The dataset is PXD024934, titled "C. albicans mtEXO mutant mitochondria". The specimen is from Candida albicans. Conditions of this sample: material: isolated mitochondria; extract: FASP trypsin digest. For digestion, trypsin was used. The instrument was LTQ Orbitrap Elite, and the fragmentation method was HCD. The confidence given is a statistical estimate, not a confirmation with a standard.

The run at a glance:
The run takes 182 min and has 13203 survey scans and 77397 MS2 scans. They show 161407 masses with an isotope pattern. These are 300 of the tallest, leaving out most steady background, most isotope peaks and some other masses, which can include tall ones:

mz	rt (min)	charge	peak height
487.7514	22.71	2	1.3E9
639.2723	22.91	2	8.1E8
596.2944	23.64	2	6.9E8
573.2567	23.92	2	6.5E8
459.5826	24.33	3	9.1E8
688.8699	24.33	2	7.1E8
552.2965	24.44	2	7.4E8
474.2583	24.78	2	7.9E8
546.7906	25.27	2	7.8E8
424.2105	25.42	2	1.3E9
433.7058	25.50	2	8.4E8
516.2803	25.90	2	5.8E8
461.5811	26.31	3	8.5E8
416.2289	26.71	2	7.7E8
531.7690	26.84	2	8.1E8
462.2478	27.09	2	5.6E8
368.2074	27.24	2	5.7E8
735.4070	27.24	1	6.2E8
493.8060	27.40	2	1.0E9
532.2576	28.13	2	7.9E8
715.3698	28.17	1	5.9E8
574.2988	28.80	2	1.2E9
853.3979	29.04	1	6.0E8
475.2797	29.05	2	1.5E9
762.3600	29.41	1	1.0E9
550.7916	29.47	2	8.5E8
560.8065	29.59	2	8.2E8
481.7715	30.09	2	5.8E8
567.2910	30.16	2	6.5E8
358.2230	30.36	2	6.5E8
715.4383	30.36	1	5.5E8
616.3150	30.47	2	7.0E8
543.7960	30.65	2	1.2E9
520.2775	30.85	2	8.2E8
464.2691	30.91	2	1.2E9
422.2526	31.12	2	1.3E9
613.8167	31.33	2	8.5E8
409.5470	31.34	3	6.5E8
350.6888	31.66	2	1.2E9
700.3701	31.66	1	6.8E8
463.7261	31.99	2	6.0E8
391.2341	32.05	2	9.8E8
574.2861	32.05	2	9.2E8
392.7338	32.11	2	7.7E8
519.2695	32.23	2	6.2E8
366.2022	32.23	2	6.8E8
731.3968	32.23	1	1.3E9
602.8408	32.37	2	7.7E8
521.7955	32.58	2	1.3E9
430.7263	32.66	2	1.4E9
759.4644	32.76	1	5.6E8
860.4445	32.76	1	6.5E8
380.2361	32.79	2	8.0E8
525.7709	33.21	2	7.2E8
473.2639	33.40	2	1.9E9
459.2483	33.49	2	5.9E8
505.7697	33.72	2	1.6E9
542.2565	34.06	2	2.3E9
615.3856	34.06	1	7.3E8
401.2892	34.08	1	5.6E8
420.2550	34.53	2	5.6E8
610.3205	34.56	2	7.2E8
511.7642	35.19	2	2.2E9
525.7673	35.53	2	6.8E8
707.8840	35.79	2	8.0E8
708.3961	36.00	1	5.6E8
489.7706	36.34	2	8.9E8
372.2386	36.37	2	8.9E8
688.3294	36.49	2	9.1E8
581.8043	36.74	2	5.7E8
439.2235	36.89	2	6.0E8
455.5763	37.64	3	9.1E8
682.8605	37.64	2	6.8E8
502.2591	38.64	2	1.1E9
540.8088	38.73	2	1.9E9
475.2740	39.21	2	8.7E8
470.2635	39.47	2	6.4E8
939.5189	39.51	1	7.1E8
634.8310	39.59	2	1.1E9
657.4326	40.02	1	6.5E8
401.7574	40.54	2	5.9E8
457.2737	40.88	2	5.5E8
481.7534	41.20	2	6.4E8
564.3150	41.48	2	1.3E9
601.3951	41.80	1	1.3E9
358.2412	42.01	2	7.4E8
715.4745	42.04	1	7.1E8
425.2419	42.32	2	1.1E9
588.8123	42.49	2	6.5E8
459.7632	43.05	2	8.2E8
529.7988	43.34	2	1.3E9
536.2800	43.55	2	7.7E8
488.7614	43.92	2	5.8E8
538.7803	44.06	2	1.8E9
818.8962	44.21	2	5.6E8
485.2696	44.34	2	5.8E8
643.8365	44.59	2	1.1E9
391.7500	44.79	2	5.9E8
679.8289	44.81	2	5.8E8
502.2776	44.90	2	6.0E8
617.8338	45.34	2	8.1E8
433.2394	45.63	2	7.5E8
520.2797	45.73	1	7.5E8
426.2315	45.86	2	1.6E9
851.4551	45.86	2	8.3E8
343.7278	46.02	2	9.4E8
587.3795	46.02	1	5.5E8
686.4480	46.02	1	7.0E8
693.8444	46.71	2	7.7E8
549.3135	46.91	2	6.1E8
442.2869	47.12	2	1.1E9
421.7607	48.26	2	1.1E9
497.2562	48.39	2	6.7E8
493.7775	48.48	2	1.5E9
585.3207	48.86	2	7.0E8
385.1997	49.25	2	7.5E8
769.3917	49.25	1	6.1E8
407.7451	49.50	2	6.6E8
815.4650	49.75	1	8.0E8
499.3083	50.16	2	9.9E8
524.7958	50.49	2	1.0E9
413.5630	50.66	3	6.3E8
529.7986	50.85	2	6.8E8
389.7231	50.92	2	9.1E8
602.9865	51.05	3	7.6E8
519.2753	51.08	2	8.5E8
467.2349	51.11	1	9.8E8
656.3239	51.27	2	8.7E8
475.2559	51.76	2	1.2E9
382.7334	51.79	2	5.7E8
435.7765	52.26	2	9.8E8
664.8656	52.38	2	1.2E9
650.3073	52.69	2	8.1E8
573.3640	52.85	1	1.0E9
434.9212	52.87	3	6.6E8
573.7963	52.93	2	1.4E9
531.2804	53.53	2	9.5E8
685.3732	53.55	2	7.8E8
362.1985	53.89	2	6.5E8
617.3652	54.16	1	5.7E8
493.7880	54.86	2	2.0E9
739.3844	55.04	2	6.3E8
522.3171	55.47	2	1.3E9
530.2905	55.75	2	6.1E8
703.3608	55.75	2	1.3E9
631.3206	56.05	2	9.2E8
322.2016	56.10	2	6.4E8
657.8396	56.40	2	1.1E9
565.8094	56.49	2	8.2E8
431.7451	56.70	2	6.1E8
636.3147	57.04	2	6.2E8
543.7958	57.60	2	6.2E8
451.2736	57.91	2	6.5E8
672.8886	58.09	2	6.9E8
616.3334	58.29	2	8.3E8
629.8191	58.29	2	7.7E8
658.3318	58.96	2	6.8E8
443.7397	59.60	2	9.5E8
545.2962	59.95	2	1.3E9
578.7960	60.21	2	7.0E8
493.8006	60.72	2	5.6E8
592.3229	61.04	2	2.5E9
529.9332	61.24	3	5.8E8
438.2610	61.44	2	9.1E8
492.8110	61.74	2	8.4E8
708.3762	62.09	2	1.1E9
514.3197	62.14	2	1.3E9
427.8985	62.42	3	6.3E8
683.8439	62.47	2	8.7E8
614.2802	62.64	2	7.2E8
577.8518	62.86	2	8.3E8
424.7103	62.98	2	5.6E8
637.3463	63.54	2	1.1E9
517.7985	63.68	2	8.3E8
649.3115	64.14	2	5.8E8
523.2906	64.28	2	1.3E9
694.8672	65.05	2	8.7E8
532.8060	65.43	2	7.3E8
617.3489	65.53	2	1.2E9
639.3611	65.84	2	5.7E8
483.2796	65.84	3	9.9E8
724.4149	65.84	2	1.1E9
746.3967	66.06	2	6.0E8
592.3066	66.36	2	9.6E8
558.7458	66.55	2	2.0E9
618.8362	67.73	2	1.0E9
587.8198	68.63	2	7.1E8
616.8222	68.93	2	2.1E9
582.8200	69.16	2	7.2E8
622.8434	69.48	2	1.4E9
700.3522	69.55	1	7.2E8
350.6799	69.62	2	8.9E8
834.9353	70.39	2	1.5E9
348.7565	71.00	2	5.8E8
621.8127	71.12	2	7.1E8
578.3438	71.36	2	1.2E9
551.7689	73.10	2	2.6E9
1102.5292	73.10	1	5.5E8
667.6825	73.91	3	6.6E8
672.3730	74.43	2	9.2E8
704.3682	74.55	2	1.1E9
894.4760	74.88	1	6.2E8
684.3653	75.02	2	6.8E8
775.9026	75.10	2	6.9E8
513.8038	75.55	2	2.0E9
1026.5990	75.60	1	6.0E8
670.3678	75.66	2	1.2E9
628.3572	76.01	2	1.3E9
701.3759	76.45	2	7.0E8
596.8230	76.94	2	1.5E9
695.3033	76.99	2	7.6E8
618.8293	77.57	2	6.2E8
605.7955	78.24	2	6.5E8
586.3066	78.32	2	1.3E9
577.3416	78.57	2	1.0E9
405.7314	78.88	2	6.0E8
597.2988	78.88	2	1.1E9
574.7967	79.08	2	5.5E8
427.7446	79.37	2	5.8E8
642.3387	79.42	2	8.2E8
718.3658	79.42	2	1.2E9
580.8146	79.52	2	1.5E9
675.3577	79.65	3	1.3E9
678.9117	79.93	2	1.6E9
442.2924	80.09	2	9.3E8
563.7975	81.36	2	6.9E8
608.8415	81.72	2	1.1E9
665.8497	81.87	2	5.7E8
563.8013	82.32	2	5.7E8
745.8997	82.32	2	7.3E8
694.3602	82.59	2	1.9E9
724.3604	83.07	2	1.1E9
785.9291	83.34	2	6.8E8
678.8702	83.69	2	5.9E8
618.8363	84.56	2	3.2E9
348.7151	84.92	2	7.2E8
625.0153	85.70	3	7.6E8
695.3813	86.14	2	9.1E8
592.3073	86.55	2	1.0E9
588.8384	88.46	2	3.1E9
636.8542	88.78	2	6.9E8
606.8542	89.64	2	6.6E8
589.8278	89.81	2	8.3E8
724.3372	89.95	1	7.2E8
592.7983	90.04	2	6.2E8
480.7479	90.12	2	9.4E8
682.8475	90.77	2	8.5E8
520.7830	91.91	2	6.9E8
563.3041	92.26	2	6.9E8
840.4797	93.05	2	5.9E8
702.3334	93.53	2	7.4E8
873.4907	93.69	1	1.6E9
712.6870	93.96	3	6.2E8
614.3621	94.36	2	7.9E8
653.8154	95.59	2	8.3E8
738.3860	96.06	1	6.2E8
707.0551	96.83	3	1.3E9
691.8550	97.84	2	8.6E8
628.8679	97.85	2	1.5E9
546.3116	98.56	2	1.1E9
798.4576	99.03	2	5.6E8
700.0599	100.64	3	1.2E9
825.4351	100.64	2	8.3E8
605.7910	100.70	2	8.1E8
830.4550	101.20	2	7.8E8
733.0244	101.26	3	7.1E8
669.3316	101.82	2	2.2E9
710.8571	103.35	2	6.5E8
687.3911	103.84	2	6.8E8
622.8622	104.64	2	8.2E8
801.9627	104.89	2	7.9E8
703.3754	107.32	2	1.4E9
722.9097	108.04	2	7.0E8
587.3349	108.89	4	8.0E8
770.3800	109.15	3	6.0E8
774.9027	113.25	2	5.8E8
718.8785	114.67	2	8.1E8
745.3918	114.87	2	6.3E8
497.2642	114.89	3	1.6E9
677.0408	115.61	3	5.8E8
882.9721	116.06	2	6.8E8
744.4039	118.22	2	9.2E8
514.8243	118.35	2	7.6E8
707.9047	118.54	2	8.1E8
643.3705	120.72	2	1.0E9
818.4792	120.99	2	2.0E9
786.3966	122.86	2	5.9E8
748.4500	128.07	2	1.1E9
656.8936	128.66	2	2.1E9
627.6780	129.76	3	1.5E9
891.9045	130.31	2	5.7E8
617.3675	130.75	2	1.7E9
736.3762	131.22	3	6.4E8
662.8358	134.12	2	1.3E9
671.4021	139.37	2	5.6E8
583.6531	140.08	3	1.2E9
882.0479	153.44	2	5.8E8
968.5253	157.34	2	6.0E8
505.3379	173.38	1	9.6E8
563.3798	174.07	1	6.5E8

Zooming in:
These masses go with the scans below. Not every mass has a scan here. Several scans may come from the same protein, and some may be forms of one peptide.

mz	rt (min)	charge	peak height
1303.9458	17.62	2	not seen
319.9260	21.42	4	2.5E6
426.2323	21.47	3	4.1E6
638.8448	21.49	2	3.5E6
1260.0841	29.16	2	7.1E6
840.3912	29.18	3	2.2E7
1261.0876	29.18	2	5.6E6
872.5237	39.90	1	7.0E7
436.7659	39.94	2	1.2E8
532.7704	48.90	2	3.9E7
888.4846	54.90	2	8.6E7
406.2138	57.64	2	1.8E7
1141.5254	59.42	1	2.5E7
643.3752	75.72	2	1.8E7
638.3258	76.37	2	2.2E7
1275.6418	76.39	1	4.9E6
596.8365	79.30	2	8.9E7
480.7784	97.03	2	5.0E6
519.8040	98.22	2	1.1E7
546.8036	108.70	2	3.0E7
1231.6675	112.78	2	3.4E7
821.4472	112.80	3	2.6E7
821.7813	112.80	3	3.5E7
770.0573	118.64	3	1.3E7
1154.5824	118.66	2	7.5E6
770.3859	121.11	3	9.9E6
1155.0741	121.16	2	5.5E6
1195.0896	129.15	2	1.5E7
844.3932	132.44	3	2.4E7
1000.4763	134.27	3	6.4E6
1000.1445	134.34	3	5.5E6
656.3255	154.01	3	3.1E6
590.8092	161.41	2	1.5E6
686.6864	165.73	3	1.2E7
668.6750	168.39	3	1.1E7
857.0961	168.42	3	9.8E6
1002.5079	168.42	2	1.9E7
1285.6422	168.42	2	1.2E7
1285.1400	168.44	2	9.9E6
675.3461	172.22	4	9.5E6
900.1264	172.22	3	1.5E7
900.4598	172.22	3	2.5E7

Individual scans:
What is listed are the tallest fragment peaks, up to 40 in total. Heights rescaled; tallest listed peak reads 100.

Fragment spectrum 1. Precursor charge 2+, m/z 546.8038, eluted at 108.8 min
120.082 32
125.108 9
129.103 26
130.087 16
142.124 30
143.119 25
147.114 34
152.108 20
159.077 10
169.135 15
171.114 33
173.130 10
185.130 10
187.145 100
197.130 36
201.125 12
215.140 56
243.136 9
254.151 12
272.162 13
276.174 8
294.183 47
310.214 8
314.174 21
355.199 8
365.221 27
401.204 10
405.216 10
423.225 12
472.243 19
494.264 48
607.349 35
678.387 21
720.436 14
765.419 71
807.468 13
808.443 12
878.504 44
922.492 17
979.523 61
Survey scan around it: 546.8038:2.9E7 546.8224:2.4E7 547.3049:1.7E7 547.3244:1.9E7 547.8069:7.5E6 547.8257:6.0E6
Assignments: 979.523 is y9, 494.264 is y4, 294.183 is y2, 607.349 is y5, 147.114 is y1, 171.114 is b2, 120.082 is imm F, 129.103 is y1-H2O, 143.119 is a2, 314.174 is internal LAE, 922.492 is y8, 130.087 is y1-NH3, 720.436 is y6, 807.468 is y7, 423.225 is y3, 405.216 is y3-H2O, 276.174 is y2-H2O
Match: LGN[+0.9840]SLLAEFK
Confidence in the match: almost certain
Close rivals: nothing close

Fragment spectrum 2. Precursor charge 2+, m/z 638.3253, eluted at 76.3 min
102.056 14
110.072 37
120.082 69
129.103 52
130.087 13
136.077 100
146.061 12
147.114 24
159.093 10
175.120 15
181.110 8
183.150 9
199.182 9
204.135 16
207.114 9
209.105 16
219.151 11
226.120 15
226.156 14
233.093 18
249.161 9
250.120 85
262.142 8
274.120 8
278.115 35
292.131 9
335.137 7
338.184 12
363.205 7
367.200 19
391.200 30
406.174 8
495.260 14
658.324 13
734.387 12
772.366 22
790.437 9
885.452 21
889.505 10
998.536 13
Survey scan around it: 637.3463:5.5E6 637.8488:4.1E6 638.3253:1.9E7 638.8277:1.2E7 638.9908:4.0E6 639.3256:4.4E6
Assignments: 136.077 is imm Y, 250.120 is a2, 129.103 is y1-H2O, 278.115 is b2, 391.200 is b3, 147.114 is y1, 772.366 is y7, 885.452 is y8, 367.200 is y3, 204.135 is y2, 495.260 is y5, 658.324 is y6, 130.087 is y1-NH3, 998.536 is y9, 292.131 is internal YGA, 406.174 is internal NYGA, 335.137 is internal NYG, 363.205 is a3
Match: NYLINYGAYGK
Confidence in the match: almost certain
Close rivals: nothing close

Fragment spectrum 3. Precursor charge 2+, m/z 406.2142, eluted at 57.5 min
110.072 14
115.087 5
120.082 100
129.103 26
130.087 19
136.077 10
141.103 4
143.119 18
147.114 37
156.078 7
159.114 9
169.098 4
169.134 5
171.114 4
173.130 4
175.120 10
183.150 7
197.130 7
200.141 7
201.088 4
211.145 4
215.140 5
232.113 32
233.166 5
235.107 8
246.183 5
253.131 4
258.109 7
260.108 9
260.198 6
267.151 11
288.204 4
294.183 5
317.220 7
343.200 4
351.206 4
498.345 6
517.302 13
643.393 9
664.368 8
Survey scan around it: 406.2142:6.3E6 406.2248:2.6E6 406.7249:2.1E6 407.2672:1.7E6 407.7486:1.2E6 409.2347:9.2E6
Assignments: -
Match: unknown

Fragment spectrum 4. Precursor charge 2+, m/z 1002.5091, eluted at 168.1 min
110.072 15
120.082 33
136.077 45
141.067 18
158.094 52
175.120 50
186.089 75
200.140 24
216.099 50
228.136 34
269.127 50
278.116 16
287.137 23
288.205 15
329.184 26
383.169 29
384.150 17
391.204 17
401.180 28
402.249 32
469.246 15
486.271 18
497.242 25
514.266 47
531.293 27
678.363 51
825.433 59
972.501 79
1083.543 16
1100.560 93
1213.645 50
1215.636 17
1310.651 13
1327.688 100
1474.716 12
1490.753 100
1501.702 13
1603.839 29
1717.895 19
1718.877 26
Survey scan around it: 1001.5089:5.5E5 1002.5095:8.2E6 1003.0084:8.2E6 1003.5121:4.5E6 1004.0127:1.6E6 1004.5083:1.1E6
Assignments: 1490.753 is y11, 1327.688 is y10, 1100.560 is y8, 972.501 is y7, 186.089 is b2, 825.433 is y6, 158.094 is a2, 678.363 is y5, 175.120 is y1, 269.127 is b3-H2O, 216.099 is internal TN, 1213.645 is y9, 514.266 is b5, 136.077 is imm Y, 228.136 is internal NL, 120.082 is imm F, 402.249 is y3, 383.169 is b4-H2O, 1603.839 is y12, 401.180 is b4, 531.293 is y4, 329.184 is internal TNL, 497.242 is b5-NH3, 200.140 is internal NL-CO, 287.137 is b3, 1717.895 is y13, 486.271 is a5, 384.150 is b4-NH3, 1083.543 is y8-NH3, 278.116 is internal YN, 288.205 is y2, 1310.651 is y10-NH3
Match: NATNLYNLQFFFENIR
Confidence in the match: almost certain
Close rivals: nothing close

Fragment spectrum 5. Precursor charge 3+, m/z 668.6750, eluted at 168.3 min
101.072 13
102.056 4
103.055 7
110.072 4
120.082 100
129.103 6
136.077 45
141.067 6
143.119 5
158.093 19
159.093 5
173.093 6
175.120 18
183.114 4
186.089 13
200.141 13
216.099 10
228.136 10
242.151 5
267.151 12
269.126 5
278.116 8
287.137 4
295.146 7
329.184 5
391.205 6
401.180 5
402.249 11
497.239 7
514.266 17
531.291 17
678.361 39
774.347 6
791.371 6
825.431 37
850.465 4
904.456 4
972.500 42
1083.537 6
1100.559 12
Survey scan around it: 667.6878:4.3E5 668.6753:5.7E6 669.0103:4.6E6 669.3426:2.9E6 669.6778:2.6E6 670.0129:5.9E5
Same neutral mass as scan 4, at another charge and at about the same time. Shared peaks include that scan's b5, y1, y3, y4, y5, y6, y7 and y8.
Assignments: 120.082 is imm F, 136.077 is imm Y, 972.500 is y7, 678.361 is y5, 825.431 is y6, 158.093 is a2, 175.120 is y1, 531.291 is y4, 514.266 is b5, 186.089 is b2, 101.072 is imm Q, 200.141 is internal NL-CO, 267.151 is internal FF-CO, 1100.559 is y8, 402.249 is y3, 228.136 is internal NL, 216.099 is internal TN, 278.116 is internal YN, 497.239 is b5-NH3, 295.146 is internal FF, 1083.537 is y8-NH3, 774.347 is b7-NH3, 791.371 is b7, 173.093 is internal AT, 329.184 is internal TNL, 269.126 is b3-H2O, 401.180 is b4, 242.151 is internal LQ, 102.056 is imm E, 287.137 is b3, 904.456 is b8
Match: NATNLYNLQFFFENIR
Confidence in the match: almost certain
Close rivals: nothing close

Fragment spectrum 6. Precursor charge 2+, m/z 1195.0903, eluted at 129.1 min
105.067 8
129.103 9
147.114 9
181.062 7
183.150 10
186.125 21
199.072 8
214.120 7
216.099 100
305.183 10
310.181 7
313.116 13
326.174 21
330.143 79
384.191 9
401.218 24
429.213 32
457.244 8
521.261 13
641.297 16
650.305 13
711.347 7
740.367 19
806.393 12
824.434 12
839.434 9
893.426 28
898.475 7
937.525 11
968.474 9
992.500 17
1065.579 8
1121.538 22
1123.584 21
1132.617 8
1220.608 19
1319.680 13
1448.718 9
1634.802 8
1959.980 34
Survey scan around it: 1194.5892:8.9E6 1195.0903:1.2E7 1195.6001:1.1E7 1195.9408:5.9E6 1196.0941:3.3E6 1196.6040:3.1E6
Assignments: -
Match: no confident match
A peptide near this m/z would explain some peaks: SQNVPIDWEVVEVSGVESETGK (2+), giving 147.114 is y1, 216.099 is b2, 305.183 is y3, 330.143 is b3, 521.261 is y5, 806.393 is y8, 893.426 is y9, 1121.538 is y11, 1220.608 is y12, 1448.718 is y14

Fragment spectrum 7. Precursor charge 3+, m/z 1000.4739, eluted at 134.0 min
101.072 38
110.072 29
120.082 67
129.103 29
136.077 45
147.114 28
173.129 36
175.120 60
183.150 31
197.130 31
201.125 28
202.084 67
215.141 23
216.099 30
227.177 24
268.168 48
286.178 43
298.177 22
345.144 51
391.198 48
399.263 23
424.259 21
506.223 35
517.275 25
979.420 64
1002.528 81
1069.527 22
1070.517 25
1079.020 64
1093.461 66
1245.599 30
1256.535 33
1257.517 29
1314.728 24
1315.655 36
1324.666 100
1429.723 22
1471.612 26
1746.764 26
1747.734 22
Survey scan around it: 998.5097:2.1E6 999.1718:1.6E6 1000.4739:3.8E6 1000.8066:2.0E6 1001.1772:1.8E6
Assignments: 120.082 is imm F, 202.084 is b2, 1093.461 is y10, 979.420 is y9, 175.120 is y1, 391.198 is y3, 136.077 is imm Y, 506.223 is y4, 1256.535 is y11, 1245.599 is b11, 110.072 is imm H, 1471.612 is y13, 298.177 is internal SPL, 1429.723 is b13
Match: SNFSSPLFHN[+0.9840]LAIVNTYNGGMIDDSER
Confidence in the match: more likely than not
Close rivals: SNFSSPLFHNLAIVNTYNGGMIDDSER with an M+1 precursor (less likely)
A deamidated peptide is hard to tell from a heavier isotope of the unmodified one.

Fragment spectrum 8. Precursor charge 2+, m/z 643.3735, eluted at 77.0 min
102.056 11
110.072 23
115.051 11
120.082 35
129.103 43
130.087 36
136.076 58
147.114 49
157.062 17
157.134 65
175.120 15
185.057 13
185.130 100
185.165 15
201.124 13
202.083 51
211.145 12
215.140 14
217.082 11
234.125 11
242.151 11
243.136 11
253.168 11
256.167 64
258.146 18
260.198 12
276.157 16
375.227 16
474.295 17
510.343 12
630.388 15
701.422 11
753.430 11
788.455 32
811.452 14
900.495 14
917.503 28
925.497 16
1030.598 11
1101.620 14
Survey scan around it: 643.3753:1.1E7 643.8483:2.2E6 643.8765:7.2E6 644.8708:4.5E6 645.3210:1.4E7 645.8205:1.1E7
Assignments: 185.130 is b2, 157.134 is a2, 256.167 is b3, 147.114 is y1, 129.103 is y1-H2O, 130.087 is y1-NH3, 788.455 is y8, 917.503 is y9, 258.146 is y2-H2O, 474.295 is y4, 276.157 is y2, 375.227 is y3, 630.388 is y6, 215.140 is internal LE-CO, 1101.620 is y11, 243.136 is internal LE, 217.082 is internal ES, 701.422 is y7, 102.056 is imm E
Match: IAALESAGVVVEK
Confidence in the match: almost certain
Close rivals: nothing close

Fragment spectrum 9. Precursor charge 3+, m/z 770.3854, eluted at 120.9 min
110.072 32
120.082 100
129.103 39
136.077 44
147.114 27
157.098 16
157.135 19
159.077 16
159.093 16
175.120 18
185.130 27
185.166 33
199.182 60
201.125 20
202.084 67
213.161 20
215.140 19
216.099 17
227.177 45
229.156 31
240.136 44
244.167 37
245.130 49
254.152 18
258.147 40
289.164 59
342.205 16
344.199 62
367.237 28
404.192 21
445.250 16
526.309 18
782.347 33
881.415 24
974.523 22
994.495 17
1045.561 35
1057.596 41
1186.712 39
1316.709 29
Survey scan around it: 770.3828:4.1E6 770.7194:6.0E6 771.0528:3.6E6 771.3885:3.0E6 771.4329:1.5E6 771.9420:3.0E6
Assignments: 120.082 is imm F, 202.084 is b2, 289.164 is y3, 136.077 is imm Y, 782.347 is y7, 110.072 is imm H, 881.415 is y8, 404.192 is y4, 175.120 is y1, 994.495 is y9, 445.250 is internal SPLF
Match: SNFSSPLFHNLAIVNTYN[+0.9840]GGR
Confidence in the match: highly likely
Close rivals: nothing close

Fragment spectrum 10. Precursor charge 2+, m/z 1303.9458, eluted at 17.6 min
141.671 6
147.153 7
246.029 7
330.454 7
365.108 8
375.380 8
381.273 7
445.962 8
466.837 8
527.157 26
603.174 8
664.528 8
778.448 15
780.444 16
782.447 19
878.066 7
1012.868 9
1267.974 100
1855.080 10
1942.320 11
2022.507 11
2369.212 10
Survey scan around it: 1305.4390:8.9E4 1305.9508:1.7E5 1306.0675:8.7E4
Assignments: -
Match: unidentified

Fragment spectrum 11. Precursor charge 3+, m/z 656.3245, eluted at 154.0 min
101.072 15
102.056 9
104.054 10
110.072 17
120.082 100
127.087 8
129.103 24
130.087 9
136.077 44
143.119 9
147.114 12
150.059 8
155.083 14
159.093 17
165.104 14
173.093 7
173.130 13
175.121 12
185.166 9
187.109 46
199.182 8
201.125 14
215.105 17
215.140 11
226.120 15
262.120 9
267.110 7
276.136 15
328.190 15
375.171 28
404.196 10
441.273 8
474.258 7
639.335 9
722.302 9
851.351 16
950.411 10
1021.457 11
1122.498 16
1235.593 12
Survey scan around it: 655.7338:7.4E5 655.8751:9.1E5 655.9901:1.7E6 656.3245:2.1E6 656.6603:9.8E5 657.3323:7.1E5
Assignments: 120.082 is imm F, 187.109 is a2, 136.077 is imm Y, 110.072 is imm H, 215.105 is b2, 851.351 is y6, 1122.498 is y9, 276.136 is internal FQ, 101.072 is imm Q, 155.083 is internal TA-H2O, 175.121 is y1, 1235.593 is y10, 1021.457 is y8, 215.140 is internal LT, 950.411 is y7, 404.196 is internal FQQ, 102.056 is imm E, 722.302 is y5, 173.093 is internal TA
Match: DVFQQILTAVEYC[+57.0215]HSR with an M+1 precursor
Confidence in the match: almost certain
Close rivals: nothing close

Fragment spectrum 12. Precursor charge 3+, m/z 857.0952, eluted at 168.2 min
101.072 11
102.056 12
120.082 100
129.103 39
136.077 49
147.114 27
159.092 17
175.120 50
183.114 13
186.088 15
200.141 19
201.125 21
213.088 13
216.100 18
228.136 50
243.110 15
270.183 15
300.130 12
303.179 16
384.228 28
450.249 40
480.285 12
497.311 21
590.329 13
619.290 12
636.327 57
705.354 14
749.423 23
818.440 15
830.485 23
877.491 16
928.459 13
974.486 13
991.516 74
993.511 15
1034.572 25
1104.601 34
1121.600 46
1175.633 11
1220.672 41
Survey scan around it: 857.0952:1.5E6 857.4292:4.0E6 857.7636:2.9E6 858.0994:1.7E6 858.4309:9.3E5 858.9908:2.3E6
Assignments: 120.082 is imm F, 991.516 is y7, 636.327 is y4, 228.136 is internal IN, 175.120 is y1, 450.249 is y3, 1104.601 is y8, 749.423 is y5, 200.141 is internal IN-CO, 216.100 is internal TN, 159.092 is imm W, 303.179 is y2, 243.110 is internal NQ, 186.088 is internal NA, 974.486 is y7-NH3, 102.056 is imm E, 619.290 is b6, 300.130 is internal NAN, 101.072 is imm Q, 1175.633 is y9
Match: ATNANFEGLFTNNAINQLWFQR
Confidence in the match: highly likely
Close rivals: nothing close

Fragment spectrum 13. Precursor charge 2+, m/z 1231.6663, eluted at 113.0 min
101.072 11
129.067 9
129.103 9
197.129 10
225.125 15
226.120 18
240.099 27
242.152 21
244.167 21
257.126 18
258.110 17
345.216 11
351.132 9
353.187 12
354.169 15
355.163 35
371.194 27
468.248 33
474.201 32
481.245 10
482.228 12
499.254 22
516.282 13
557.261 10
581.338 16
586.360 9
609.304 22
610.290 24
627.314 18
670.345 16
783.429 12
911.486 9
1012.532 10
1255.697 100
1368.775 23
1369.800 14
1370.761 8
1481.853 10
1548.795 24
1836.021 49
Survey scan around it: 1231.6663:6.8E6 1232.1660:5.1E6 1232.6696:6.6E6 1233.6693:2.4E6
Assignments: 1255.697 is y12, 1836.021 is y17, 355.163 is internal PQE, 468.248 is internal PQEI, 240.099 is internal EQ-H2O, 371.194 is b3, 610.290 is b5-NH3, 1368.775 is y13, 609.304 is b5-H2O, 499.254 is b4, 244.167 is y2, 242.152 is b2, 627.314 is b5, 226.120 is internal QP, 257.126 is internal QQ, 258.110 is internal EQ, 225.125 is b2-NH3, 354.169 is b3-NH3, 482.228 is b4-NH3, 353.187 is b3-H2O, 101.072 is a1, 345.216 is y3, 481.245 is b4-H2O, 557.261 is internal PSGSEV, 129.103 is y1-H2O, 586.360 is y5
Match: QLEQQPQEIIPSGSEVLLQTPK
Confidence in the match: highly likely
Close rivals: nothing close

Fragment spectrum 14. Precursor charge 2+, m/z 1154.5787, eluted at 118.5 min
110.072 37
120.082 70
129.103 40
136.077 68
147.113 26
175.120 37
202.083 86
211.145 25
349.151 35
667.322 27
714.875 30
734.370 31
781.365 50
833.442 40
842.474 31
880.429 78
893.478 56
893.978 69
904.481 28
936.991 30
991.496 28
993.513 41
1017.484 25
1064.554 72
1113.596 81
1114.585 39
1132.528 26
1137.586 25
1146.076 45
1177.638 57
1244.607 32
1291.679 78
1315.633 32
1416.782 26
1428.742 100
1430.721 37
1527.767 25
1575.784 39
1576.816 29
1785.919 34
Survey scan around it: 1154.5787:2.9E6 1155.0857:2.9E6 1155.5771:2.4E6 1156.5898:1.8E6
Compared with scan 9, this peptide measures about 0.99 Da lighter. Recurring here: that scan's b2 and y1. Moved by the same mass: scan 9's y7 to 781.365, y9 to 993.513.
Assignments: 1428.742 is b13, 202.083 is b2, 880.429 is b8, 1291.679 is y12, 1064.554 is y10, 120.082 is imm F, 893.978 is y16++ 13C, 136.077 is imm Y, 1177.638 is y11, 893.478 is y16++, 781.365 is y7, 1146.076 is precursor-NH3++, 993.513 is y9, 1575.784 is y14, 110.072 is imm H, 175.120 is y1, 349.151 is b3, 1785.919 is y16, 1244.607 is b11, 1315.633 is b12, 714.875 is b13++, 936.991 is y17++, 667.322 is y6, 211.145 is internal PL, 1017.484 is b9
Match: SNFSSPLFHNLAIVNTYNGGR
Confidence in the match: almost certain
Close rivals: nothing close

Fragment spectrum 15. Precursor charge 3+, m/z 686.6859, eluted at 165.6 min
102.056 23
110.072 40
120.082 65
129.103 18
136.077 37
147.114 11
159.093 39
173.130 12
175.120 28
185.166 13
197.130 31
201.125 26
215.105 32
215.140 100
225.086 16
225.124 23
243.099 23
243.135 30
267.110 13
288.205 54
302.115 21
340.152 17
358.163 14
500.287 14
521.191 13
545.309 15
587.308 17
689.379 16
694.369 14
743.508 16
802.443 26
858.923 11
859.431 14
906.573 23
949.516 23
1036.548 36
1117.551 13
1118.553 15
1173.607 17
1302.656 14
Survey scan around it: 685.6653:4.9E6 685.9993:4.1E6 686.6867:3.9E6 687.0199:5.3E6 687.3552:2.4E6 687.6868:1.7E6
Assignments: 215.140 is a2, 120.082 is imm F, 288.205 is y2, 110.072 is imm H, 159.093 is imm W, 1036.548 is y9, 215.105 is internal VD, 243.135 is b2, 175.120 is y1, 201.125 is internal SI, 802.443 is y7, 102.056 is a1, 225.124 is b2-H2O, 949.516 is y8, 302.115 is internal DW, 1173.607 is y10, 587.308 is y10++, 545.309 is y4, 859.431 is y14++ 13C, 1302.656 is y11, 267.110 is internal EH, 173.130 is internal SI-CO, 858.923 is y14++
Match: ELVDWIEHSFGSIQELR
Confidence in the match: almost certain
Close rivals: nothing close

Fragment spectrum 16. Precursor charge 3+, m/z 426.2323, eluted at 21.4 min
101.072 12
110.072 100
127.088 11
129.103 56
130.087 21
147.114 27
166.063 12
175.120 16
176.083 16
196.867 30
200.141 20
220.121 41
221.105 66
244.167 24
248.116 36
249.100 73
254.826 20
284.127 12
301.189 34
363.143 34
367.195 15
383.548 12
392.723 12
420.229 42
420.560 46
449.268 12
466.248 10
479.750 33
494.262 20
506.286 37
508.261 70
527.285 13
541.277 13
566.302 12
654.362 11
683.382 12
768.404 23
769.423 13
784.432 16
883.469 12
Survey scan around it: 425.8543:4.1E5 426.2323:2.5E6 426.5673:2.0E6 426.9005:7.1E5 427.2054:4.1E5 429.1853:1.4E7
Assignments: 110.072 is imm H, 249.100 is b2-NH3, 508.261 is b9-H2O++, 129.103 is y1-H2O, 420.560 is precursor-NH3+++, 420.229 is precursor-H2O+++, 506.286 is y9++, 248.116 is b2-H2O, 301.189 is y3, 363.143 is b3-NH3, 479.750 is b8-H2O++, 147.114 is y1, 244.167 is y2, 130.087 is y1-NH3, 784.432 is y7, 367.195 is b6-NH3++, 527.285 is y5, 683.382 is y6, 383.548 is y10+++, 284.127 is internal PEG, 449.268 is y8++, 566.302 is y10-NH3++, 101.072 is a1, 392.723 is y7++
Match: QHNLTRPEGPK
Confidence in the match: almost certain
Close rivals: nothing close

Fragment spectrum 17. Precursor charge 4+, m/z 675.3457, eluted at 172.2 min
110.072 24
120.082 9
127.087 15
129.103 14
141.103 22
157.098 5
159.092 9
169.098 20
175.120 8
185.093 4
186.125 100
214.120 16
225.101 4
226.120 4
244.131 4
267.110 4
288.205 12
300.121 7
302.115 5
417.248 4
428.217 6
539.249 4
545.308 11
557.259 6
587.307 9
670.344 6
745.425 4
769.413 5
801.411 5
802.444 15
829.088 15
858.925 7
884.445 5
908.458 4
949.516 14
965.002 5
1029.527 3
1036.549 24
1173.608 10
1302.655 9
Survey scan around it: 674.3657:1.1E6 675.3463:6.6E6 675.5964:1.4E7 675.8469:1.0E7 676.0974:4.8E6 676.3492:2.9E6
Against scan 15, this peptide measures about 640.32 Da heavier. Shared peaks include scan 15's y4, y7, y8, y9, y10, y10++, y11 and y14++.
Assignments: 186.125 is a2, 1036.549 is y9, 110.072 is imm H, 214.120 is b2, 829.088 is y21+++, 802.444 is y7, 949.516 is y8, 288.205 is y2, 545.308 is y4, 1173.608 is y10, 159.092 is imm W, 587.307 is y10++, 1302.655 is y11, 120.082 is imm F, 175.120 is y1, 858.925 is y14++, 300.121 is internal PSD, 557.259 is internal PSDKE, 670.344 is internal PSDKEL, 428.217 is internal PSDK, 801.411 is y13++, 965.002 is y16++, 157.098 is internal PS-CO, 302.115 is internal DW, 185.093 is internal PS, 908.458 is y15++, 244.131 is internal DK, 417.248 is y3, 267.110 is internal EH, 745.425 is y6, 225.101 is internal HS, 1029.527 is y17++
Match: NVPSDKELVDWIEHSFGSIQELR
Confidence in the match: almost certain
Close rivals: nothing close

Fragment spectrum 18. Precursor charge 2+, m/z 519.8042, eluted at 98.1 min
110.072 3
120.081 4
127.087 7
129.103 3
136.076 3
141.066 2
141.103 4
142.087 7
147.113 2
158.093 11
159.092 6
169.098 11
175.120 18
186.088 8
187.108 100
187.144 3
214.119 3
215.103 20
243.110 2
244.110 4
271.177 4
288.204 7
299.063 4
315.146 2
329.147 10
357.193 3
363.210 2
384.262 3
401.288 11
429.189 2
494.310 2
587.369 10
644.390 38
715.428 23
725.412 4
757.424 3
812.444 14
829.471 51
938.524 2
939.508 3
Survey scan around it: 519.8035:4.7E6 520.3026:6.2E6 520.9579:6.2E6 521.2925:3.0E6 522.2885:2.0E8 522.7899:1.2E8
Assignments: -
Match: not identified

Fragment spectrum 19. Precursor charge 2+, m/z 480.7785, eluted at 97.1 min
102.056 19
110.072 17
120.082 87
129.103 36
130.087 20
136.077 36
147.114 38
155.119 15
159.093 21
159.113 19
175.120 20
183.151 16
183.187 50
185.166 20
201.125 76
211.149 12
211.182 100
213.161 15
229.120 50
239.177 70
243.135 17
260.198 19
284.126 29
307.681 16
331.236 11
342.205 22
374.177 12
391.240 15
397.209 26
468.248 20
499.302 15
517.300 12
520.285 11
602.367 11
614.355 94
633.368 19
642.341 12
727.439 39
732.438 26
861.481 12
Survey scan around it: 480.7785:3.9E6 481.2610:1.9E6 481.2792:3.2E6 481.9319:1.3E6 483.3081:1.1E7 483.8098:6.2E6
Assignments: 201.125 is a2, 229.120 is b2, 147.114 is y1, 129.103 is y1-H2O, 732.438 is y6, 342.205 is internal EVL, 130.087 is y1-NH3, 102.056 is imm E, 633.368 is y5, 260.198 is y2, 391.240 is y3, 861.481 is y7, 374.177 is internal LEM, 520.285 is y4
Match: VEVLEMLK
Confidence in the match: almost certain
Close rivals: nothing close

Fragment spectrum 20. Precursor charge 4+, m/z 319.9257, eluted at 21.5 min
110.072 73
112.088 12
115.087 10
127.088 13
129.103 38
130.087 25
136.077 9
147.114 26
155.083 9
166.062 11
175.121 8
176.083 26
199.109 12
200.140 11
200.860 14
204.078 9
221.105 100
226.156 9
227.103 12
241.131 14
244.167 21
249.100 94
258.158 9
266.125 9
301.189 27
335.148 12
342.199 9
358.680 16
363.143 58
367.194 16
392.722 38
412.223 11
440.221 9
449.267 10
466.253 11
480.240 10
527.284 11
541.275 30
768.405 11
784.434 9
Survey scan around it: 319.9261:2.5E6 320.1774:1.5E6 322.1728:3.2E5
Same neutral mass as scan 16, in a different charge state and at about the same time. Recurring here: scan 16's y1, y2, y3, y5, y7, y7++ and y8++.
Assignments: 249.100 is b2-NH3, 110.072 is imm H, 363.143 is b3-NH3, 392.722 is y7++, 129.103 is y1-H2O, 301.189 is y3, 147.114 is y1, 130.087 is y1-NH3, 244.167 is y2, 367.194 is b6-NH3++, 127.088 is internal GP-CO, 112.088 is imm R-NH3, 227.103 is internal PE, 199.109 is internal PE-CO, 527.284 is y5, 412.223 is y4-H2O, 480.240 is b8-NH3++, 449.267 is y8++, 226.156 is y2-H2O, 155.083 is internal GP, 258.158 is internal TR, 784.434 is y7, 266.125 is b2, 342.199 is y6++
Match: QHNLTRPEGPK
Confidence in the match: almost certain
Close rivals: nothing close

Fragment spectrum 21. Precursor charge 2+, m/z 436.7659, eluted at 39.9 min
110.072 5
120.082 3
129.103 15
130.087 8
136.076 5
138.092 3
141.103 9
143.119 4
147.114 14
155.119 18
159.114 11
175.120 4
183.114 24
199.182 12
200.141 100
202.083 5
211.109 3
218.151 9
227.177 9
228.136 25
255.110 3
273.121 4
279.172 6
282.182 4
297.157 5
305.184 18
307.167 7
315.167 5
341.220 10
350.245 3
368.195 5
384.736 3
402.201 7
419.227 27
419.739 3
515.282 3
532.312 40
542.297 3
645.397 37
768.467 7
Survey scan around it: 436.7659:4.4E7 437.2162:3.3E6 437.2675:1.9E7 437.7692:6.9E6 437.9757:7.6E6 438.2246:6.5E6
Assignments: 200.141 is a2, 532.312 is y5, 645.397 is y6, 419.227 is y4, 228.136 is b2, 305.184 is y3, 129.103 is y1-H2O, 147.114 is y1, 199.182 is internal LI-CO, 341.220 is b3, 218.151 is y2, 227.177 is internal LI, 130.087 is y1-NH3, 402.201 is y4-NH3, 315.167 is internal INS, 202.083 is internal NS, 297.157 is internal INS-H2O, 273.121 is internal NSA, 211.109 is b2-NH3, 515.282 is y5-NH3, 255.110 is internal NSA-H2O
Match: NLIINSAK
Confidence in the match: almost certain
Close rivals: nothing close

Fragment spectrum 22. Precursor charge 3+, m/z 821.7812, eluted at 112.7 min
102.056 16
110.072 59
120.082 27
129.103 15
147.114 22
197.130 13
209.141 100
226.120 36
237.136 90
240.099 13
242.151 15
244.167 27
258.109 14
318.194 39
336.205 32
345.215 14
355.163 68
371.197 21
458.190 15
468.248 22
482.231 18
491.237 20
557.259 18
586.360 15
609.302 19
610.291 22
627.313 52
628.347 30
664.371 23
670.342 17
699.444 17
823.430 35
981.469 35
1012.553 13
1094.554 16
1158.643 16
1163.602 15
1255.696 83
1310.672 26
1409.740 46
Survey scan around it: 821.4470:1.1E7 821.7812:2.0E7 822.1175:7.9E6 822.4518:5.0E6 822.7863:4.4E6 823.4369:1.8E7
Assignments: 1255.696 is y12, 355.163 is internal PQE, 627.313 is b5, 226.120 is internal QP, 981.469 is b8, 628.347 is y12++, 244.167 is y2, 147.114 is y1, 468.248 is internal PQEI, 610.291 is b5-NH3, 371.197 is b3, 609.302 is b5-H2O, 557.259 is internal PSGSEV, 482.231 is b4-NH3, 699.444 is y6, 1158.643 is y11, 1094.554 is b9, 102.056 is imm E, 129.103 is y1-H2O, 458.190 is internal PSGSE, 586.360 is y5, 242.151 is b2, 258.109 is internal EQ, 345.215 is y3, 240.099 is internal EQ-H2O
Match: QLEQQPQEIIPSGSEVLLQTPK with an M+1 precursor
Confidence in the match: almost certain
Close rivals: nothing close

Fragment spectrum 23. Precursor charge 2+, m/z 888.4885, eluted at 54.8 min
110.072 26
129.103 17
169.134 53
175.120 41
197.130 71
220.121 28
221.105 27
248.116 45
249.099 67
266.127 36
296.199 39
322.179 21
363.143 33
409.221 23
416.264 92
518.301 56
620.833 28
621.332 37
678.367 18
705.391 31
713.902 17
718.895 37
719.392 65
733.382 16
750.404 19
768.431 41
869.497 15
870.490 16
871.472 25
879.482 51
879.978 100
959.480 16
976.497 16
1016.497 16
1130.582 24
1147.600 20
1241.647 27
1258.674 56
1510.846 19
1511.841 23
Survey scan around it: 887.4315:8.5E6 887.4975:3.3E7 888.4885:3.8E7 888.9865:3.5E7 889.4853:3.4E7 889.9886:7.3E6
Assignments: 879.978 is precursor-NH3++, 197.130 is internal PV, 249.099 is b2-NH3, 719.392 is b13-NH3++, 518.301 is y5, 1258.674 is b11, 169.134 is internal PV-CO, 879.482 is precursor-H2O++, 248.116 is b2-H2O, 768.431 is b14-H2O++, 296.199 is internal PVV, 621.332 is b11-NH3++, 718.895 is b13-H2O++, 266.127 is b2, 363.143 is b3-NH3, 620.833 is b11-H2O++, 1241.647 is b11-NH3, 110.072 is imm H, 1130.582 is b10, 1511.841 is y14 13C, 322.179 is y3, 1510.846 is y14, 750.404 is b6, 678.367 is b12++, 733.382 is b6-NH3, 976.497 is b8, 1016.497 is b9-NH3, 959.480 is b8-NH3
Match: QHNLTRPEGPKPVVGF
Confidence in the match: highly likely
Close rivals: nothing close

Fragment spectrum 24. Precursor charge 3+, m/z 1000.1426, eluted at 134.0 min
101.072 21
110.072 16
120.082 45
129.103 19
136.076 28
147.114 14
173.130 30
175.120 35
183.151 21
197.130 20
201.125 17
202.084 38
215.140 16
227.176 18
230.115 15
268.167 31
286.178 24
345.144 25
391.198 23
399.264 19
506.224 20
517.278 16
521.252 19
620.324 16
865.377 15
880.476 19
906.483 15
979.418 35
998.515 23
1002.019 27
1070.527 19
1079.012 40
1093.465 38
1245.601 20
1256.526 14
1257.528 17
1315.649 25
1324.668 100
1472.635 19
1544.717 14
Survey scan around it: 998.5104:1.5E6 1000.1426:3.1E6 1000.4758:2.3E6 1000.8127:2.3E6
Assignments: 120.082 is imm F, 202.084 is b2, 1093.465 is y10, 979.418 is y9, 175.120 is y1, 136.076 is imm Y, 1315.649 is b12, 391.198 is y3, 506.224 is y4, 1257.528 is y11 13C, 110.072 is imm H, 865.377 is y7, 1256.526 is y11
Match: SNFSSPLFHNLAIVNTYNGGMIDDSER
Confidence in the match: highly likely
Close rivals: nothing close

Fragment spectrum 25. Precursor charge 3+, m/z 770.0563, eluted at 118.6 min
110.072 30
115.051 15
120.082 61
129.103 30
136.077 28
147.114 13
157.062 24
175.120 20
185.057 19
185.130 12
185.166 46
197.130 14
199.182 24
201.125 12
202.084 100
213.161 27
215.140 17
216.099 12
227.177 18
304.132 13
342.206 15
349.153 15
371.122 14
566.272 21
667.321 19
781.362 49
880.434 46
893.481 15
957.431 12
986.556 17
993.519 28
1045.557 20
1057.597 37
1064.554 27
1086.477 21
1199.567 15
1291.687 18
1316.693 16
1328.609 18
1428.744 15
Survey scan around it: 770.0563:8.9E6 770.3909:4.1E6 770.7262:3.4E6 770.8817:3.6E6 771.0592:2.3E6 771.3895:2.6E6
The same neutral mass as scan 14, at another charge and at about the same time. Recurring here: scan 14's b13, y1, y6, y7, y9, y10, y12 and y16++.
Assignments: 202.084 is b2, 120.082 is imm F, 781.362 is y7, 880.434 is b8, 185.166 is internal IV-CO, 110.072 is imm H, 136.077 is imm Y, 993.519 is y9, 213.161 is internal IV, 1064.554 is y10, 566.272 is y5, 175.120 is y1, 667.321 is y6, 185.057 is b2-NH3, 1291.687 is y12, 1428.744 is b13, 349.153 is b3, 893.481 is y16++, 115.051 is internal GG, 216.099 is internal NT, 185.130 is internal LA
Match: SNFSSPLFHNLAIVNTYNGGR
Confidence in the match: almost certain
Close rivals: nothing close

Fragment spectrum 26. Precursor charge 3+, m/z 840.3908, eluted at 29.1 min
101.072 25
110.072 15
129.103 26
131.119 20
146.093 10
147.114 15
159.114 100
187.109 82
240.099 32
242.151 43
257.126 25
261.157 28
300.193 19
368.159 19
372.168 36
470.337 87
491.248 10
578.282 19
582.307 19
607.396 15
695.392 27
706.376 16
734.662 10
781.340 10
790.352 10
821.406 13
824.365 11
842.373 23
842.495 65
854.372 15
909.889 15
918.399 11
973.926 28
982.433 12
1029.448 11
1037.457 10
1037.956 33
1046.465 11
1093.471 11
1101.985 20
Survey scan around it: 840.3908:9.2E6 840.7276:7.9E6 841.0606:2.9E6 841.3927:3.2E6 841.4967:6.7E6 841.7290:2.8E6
Assignments: 159.114 is a2, 187.109 is b2, 242.151 is internal LQ, 1037.956 is y17-NH3++, 973.926 is y16-NH3++, 261.157 is y2, 129.103 is y1-H2O, 101.072 is imm Q, 257.126 is internal QQ, 1101.985 is y18-NH3++, 578.282 is y5, 300.193 is b3, 706.376 is y6, 854.372 is y14++, 909.889 is y15-NH3++, 147.114 is y1, 821.406 is y7, 982.433 is y16++, 1046.465 is y17++, 918.399 is y15++, 1037.457 is y17-H2O++, 781.340 is y13-NH3++, 491.248 is y4
Match: SVLQQQQEQNEEEQDKSTENK
Confidence in the match: almost certain
Close rivals: nothing close

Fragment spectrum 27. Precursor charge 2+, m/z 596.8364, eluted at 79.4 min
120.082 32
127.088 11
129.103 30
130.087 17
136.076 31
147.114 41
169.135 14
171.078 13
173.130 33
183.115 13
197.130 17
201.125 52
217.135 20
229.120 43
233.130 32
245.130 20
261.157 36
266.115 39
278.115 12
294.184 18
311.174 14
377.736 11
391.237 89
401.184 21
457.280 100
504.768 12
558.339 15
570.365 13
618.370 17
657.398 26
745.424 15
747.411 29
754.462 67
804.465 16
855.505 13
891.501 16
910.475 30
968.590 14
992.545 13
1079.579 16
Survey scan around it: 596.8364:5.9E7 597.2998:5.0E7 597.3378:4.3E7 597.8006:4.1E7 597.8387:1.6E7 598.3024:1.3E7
Assignments: 457.280 is y4, 201.125 is b2, 147.114 is y1, 261.157 is y2, 173.130 is a2, 120.082 is imm F, 129.103 is y1-H2O, 657.398 is y6, 130.087 is y1-NH3, 804.465 is y7, 891.501 is y8, 1079.579 is y10, 311.174 is internal PVN, 570.365 is y5, 992.545 is y9, 183.115 is b2-H2O
Match: ISTSFSLPVNK
Confidence in the match: almost certain
Close rivals: nothing close

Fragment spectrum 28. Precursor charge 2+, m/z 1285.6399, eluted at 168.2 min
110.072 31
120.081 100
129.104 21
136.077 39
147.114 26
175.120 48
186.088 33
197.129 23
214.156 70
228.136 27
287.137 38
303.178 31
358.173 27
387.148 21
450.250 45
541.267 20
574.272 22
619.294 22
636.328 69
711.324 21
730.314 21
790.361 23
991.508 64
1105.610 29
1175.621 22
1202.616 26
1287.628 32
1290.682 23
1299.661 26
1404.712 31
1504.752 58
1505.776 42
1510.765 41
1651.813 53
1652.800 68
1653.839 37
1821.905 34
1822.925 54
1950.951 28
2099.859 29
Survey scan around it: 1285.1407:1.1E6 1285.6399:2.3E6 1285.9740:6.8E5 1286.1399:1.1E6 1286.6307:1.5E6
Compared with scan 12, the neutral mass is about 1.00 Da heavier. Recurring here: scan 12's b6, y1, y2, y3, y4, y7 and y9.
Assignments: 120.081 is imm F, 636.328 is y4, 1652.800 is y13, 991.508 is y7, 1822.925 is y15, 175.120 is y1, 450.250 is y3, 1505.776 is y12, 287.137 is b3, 186.088 is internal NA, 303.178 is y2, 1404.712 is y11, 228.136 is internal IN, 358.173 is b4, 1290.682 is y10, 1175.621 is y9, 619.294 is b6, 730.314 is b7-H2O
Match: ATNANFEGLFTNN[+0.9840]AINQLWFQR
Confidence in the match: more likely than not
Close rivals: ATNANFEGLFTN[+0.9840]NAINQLWFQR (less likely)

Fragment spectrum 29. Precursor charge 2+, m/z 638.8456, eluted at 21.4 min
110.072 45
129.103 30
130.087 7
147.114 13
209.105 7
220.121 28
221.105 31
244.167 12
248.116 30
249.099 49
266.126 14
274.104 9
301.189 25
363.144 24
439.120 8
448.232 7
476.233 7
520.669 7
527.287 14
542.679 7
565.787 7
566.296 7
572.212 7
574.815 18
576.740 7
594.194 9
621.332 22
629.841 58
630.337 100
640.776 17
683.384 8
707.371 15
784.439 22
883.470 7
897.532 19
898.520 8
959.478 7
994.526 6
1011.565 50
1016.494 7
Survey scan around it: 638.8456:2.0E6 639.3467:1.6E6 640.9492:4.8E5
The same neutral mass as scan 16, at another charge and at about the same time. The peaks in common include scan 16's y1, y2, y3, y5, y6 and y7.
Assignments: 630.337 is precursor-NH3++, 629.841 is precursor-H2O++, 1011.565 is y9, 249.099 is b2-NH3, 110.072 is imm H, 248.116 is b2-H2O, 129.103 is y1-H2O, 301.189 is y3, 363.144 is b3-NH3, 784.439 is y7, 897.532 is y8, 574.815 is y10++, 266.126 is b2, 527.287 is y5, 147.114 is y1, 244.167 is y2, 683.384 is y6, 566.296 is y10-NH3++, 130.087 is y1-NH3, 959.478 is b8-NH3, 565.787 is b10++, 1016.494 is b9-NH3, 476.233 is b4-NH3, 994.526 is y9-NH3
Match: QHNLTRPEGPK
Confidence in the match: almost certain
Close rivals: nothing close

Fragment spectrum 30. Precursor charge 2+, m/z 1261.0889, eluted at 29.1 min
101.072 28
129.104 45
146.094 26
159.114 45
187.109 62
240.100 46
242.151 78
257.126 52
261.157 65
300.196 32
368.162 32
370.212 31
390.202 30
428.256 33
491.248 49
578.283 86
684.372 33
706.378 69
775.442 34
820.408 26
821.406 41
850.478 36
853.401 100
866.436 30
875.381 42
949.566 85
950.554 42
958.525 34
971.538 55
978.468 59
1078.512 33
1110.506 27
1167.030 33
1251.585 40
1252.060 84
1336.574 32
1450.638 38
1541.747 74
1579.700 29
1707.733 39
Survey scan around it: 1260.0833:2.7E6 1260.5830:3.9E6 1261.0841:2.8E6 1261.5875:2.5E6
Assignments: 578.283 is y5, 242.151 is internal LQ, 706.378 is y6, 261.157 is y2, 187.109 is b2, 257.126 is internal QQ, 491.248 is y4, 129.104 is y1-H2O, 159.114 is a2, 821.406 is y7, 1251.585 is precursor-NH3++, 1707.733 is y14, 1450.638 is y12, 428.256 is b4, 1167.030 is y19++, 684.372 is b6, 1078.512 is y9, 300.196 is b3, 1336.574 is y11, 370.212 is internal LQQ, 390.202 is y3, 101.072 is imm Q, 1110.506 is y18++
Match: SVLQQQQEQNEEEQDKSTENK with an M+2 precursor
Confidence in the match: almost certain
Close rivals: nothing close

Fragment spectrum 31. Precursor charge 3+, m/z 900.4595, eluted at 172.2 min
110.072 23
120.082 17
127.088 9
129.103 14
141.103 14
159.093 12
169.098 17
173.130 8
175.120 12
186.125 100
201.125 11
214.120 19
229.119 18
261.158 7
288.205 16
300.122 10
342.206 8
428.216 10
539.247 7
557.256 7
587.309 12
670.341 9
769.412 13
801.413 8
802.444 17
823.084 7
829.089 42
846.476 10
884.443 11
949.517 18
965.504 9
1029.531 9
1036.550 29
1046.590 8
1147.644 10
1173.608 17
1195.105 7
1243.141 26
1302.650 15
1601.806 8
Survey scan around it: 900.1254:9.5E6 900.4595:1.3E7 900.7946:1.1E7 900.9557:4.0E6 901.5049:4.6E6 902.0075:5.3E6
Assignments: 186.125 is a2, 829.089 is y21+++, 1036.550 is y9, 1243.141 is y21++, 110.072 is imm H, 214.120 is b2, 949.517 is y8, 1173.608 is y10, 120.082 is imm F, 802.444 is y7, 288.205 is y2, 1302.650 is y11, 159.093 is imm W, 587.309 is y10++, 175.120 is y1, 201.125 is internal SI, 300.122 is internal PSD, 428.216 is internal PSDK, 1029.531 is y17++, 965.504 is b9-NH3, 670.341 is internal PSDKEL, 173.130 is internal SI-CO, 801.413 is y13++, 1601.806 is y13, 342.206 is internal ELV, 557.256 is internal PSDKE
Match: NVPSDKELVDWIEHSFGSIQELR with an M+1 precursor
Confidence in the match: highly likely
Close rivals: nothing close

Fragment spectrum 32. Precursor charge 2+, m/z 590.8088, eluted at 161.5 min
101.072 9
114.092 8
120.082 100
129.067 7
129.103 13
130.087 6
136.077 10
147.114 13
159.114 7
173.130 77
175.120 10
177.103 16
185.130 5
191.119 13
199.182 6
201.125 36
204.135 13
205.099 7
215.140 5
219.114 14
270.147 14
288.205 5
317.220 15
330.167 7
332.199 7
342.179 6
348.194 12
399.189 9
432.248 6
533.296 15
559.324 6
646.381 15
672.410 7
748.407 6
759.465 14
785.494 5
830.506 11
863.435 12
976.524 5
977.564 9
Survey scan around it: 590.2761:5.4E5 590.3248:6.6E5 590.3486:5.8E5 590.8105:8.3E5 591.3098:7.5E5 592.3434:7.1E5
Assignments: 120.082 is imm F, 177.103 is a2, 863.435 is y7, 175.120 is y1, 205.099 is b2, 748.407 is y6, 288.205 is y2, 976.524 is y8
Match: GFLDELMSLR
Confidence in the match: almost certain
Close rivals: nothing close
Probably mixed in: SLFALLTDLGK (2+), giving 147.114 is y1, 201.125 is b2, 204.135 is y2, 317.220 is y3, 348.194 is b3, 432.248 is y4, 533.296 is y5, 646.381 is y6, 759.465 is y7, 830.506 is y8

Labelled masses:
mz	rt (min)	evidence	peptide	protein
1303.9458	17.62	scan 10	unknown	-
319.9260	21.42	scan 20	QHNLTRPEGPK	LSC1
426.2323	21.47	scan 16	QHNLTRPEGPK	LSC1
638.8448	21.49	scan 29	QHNLTRPEGPK	LSC1
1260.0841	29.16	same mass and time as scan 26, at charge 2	SVLQQQQEQNEEEQDKSTENK	Mitochondrial 37S ribosomal protein MRP1 (A0A1D8PJB1)
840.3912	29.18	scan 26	SVLQQQQEQNEEEQDKSTENK	Mitochondrial 37S ribosomal protein MRP1 (A0A1D8PJB1)
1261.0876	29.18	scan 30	SVLQQQQEQNEEEQDKSTENK with an M+2 precursor	Mitochondrial 37S ribosomal protein MRP1 (A0A1D8PJB1)
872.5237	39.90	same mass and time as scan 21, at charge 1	NLIINSAK	Mitochondrial 37S ribosomal protein MRP1 (A0A1D8PJB1)
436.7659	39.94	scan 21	NLIINSAK	Mitochondrial 37S ribosomal protein MRP1 (A0A1D8PJB1)
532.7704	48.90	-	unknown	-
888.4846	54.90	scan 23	QHNLTRPEGPKPVVGF	LSC1
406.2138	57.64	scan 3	unknown	-
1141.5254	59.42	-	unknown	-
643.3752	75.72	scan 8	IAALESAGVVVEK	LSC1
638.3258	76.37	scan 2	NYLINYGAYGK	Mitochondrial 37S ribosomal protein MRP1 (A0A1D8PJB1)
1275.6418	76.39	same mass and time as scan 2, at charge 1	NYLINYGAYGK	Mitochondrial 37S ribosomal protein MRP1 (A0A1D8PJB1)
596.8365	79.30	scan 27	ISTSFSLPVNK	Mitochondrial 37S ribosomal protein MRP1 (A0A1D8PJB1)
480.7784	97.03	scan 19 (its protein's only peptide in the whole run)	VEVLEMLK	NADP-dependent alcohol dehydrogenase (Q5AC33) (rests on one peptide)
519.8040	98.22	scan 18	unknown	-
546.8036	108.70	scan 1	LGN[+0.9840]SLLAEFK	LSC1
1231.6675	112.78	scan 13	QLEQQPQEIIPSGSEVLLQTPK	Mitochondrial 37S ribosomal protein MRP1 (A0A1D8PJB1)
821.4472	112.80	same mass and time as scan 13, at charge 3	QLEQQPQEIIPSGSEVLLQTPK	Mitochondrial 37S ribosomal protein MRP1 (A0A1D8PJB1)
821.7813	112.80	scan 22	QLEQQPQEIIPSGSEVLLQTPK with an M+1 precursor	Mitochondrial 37S ribosomal protein MRP1 (A0A1D8PJB1)
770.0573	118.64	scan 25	SNFSSPLFHNLAIVNTYNGGR	a variant or close relative of Mitochondrial 37S ribosomal protein MRP1 (A0A1D8PJB1)
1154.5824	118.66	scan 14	SNFSSPLFHNLAIVNTYNGGR	a variant or close relative of Mitochondrial 37S ribosomal protein MRP1 (A0A1D8PJB1)
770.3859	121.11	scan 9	SNFSSPLFHNLAIVNTYN[+0.9840]GGR	a variant or close relative of Mitochondrial 37S ribosomal protein MRP1 (A0A1D8PJB1)
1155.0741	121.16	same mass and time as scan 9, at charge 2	SNFSSPLFHNLAIVNTYN[+0.9840]GGR	a variant or close relative of Mitochondrial 37S ribosomal protein MRP1 (A0A1D8PJB1)
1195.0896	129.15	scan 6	unknown	-
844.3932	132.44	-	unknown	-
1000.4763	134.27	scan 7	SNFSSPLFHN[+0.9840]LAIVNTYNGGMIDDSER (uncertain)	Mitochondrial 37S ribosomal protein MRP1 (A0A1D8PJB1), if the peptide is right
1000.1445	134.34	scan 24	SNFSSPLFHNLAIVNTYNGGMIDDSER	Mitochondrial 37S ribosomal protein MRP1 (A0A1D8PJB1)
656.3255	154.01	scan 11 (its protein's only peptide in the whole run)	DVFQQILTAVEYC[+57.0215]HSR with an M+1 precursor	KSP1 (rests on one peptide)
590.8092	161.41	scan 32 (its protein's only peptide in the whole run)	GFLDELMSLR	KSP1 (rests on one peptide)
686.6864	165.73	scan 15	ELVDWIEHSFGSIQELR	Mitochondrial 37S ribosomal protein MRP1 (A0A1D8PJB1)
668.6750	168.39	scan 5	NATNLYNLQFFFENIR	Mitochondrial 37S ribosomal protein MRP1 (A0A1D8PJB1)
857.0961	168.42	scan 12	ATNANFEGLFTNNAINQLWFQR	Mitochondrial 37S ribosomal protein MRP1 (A0A1D8PJB1)
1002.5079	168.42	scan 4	NATNLYNLQFFFENIR	Mitochondrial 37S ribosomal protein MRP1 (A0A1D8PJB1)
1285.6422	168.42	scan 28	ATNANFEGLFTNN[+0.9840]AINQLWFQR (uncertain)	Mitochondrial 37S ribosomal protein MRP1 (A0A1D8PJB1)
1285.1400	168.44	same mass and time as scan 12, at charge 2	ATNANFEGLFTNNAINQLWFQR	Mitochondrial 37S ribosomal protein MRP1 (A0A1D8PJB1)
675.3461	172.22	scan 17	NVPSDKELVDWIEHSFGSIQELR	Mitochondrial 37S ribosomal protein MRP1 (A0A1D8PJB1)
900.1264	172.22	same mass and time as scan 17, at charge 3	NVPSDKELVDWIEHSFGSIQELR	Mitochondrial 37S ribosomal protein MRP1 (A0A1D8PJB1)
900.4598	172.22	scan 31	NVPSDKELVDWIEHSFGSIQELR with an M+1 precursor	Mitochondrial 37S ribosomal protein MRP1 (A0A1D8PJB1)

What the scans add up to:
- Scans 1, 8, 16, 20, 23 and 29: 4 peptides of Succinate--CoA ligase [ADP-forming] subunit alpha, mitochondrial (LSC1, Q5A8X6). These scans cover residues 247-262, 292-304 and 309-318 of its 323 residues.
- Scans 2, 4, 5, 9, 12, 13, 14, 15, 17, 21, 22, 24, 25, 26, 27, 28, 30 and 31: 11 peptides of Mitochondrial 37S ribosomal protein MRP1 (CAALFM_C301850WA, A0A1D8PJB1) or of its close relatives. Scan 7 may belong here too.
- Scans 11 and 32: 2 peptides of Serine/threonine protein kinase (KSP1, Q59WD8). These scans cover residues 166-181 and 315-324 of its 950 residues.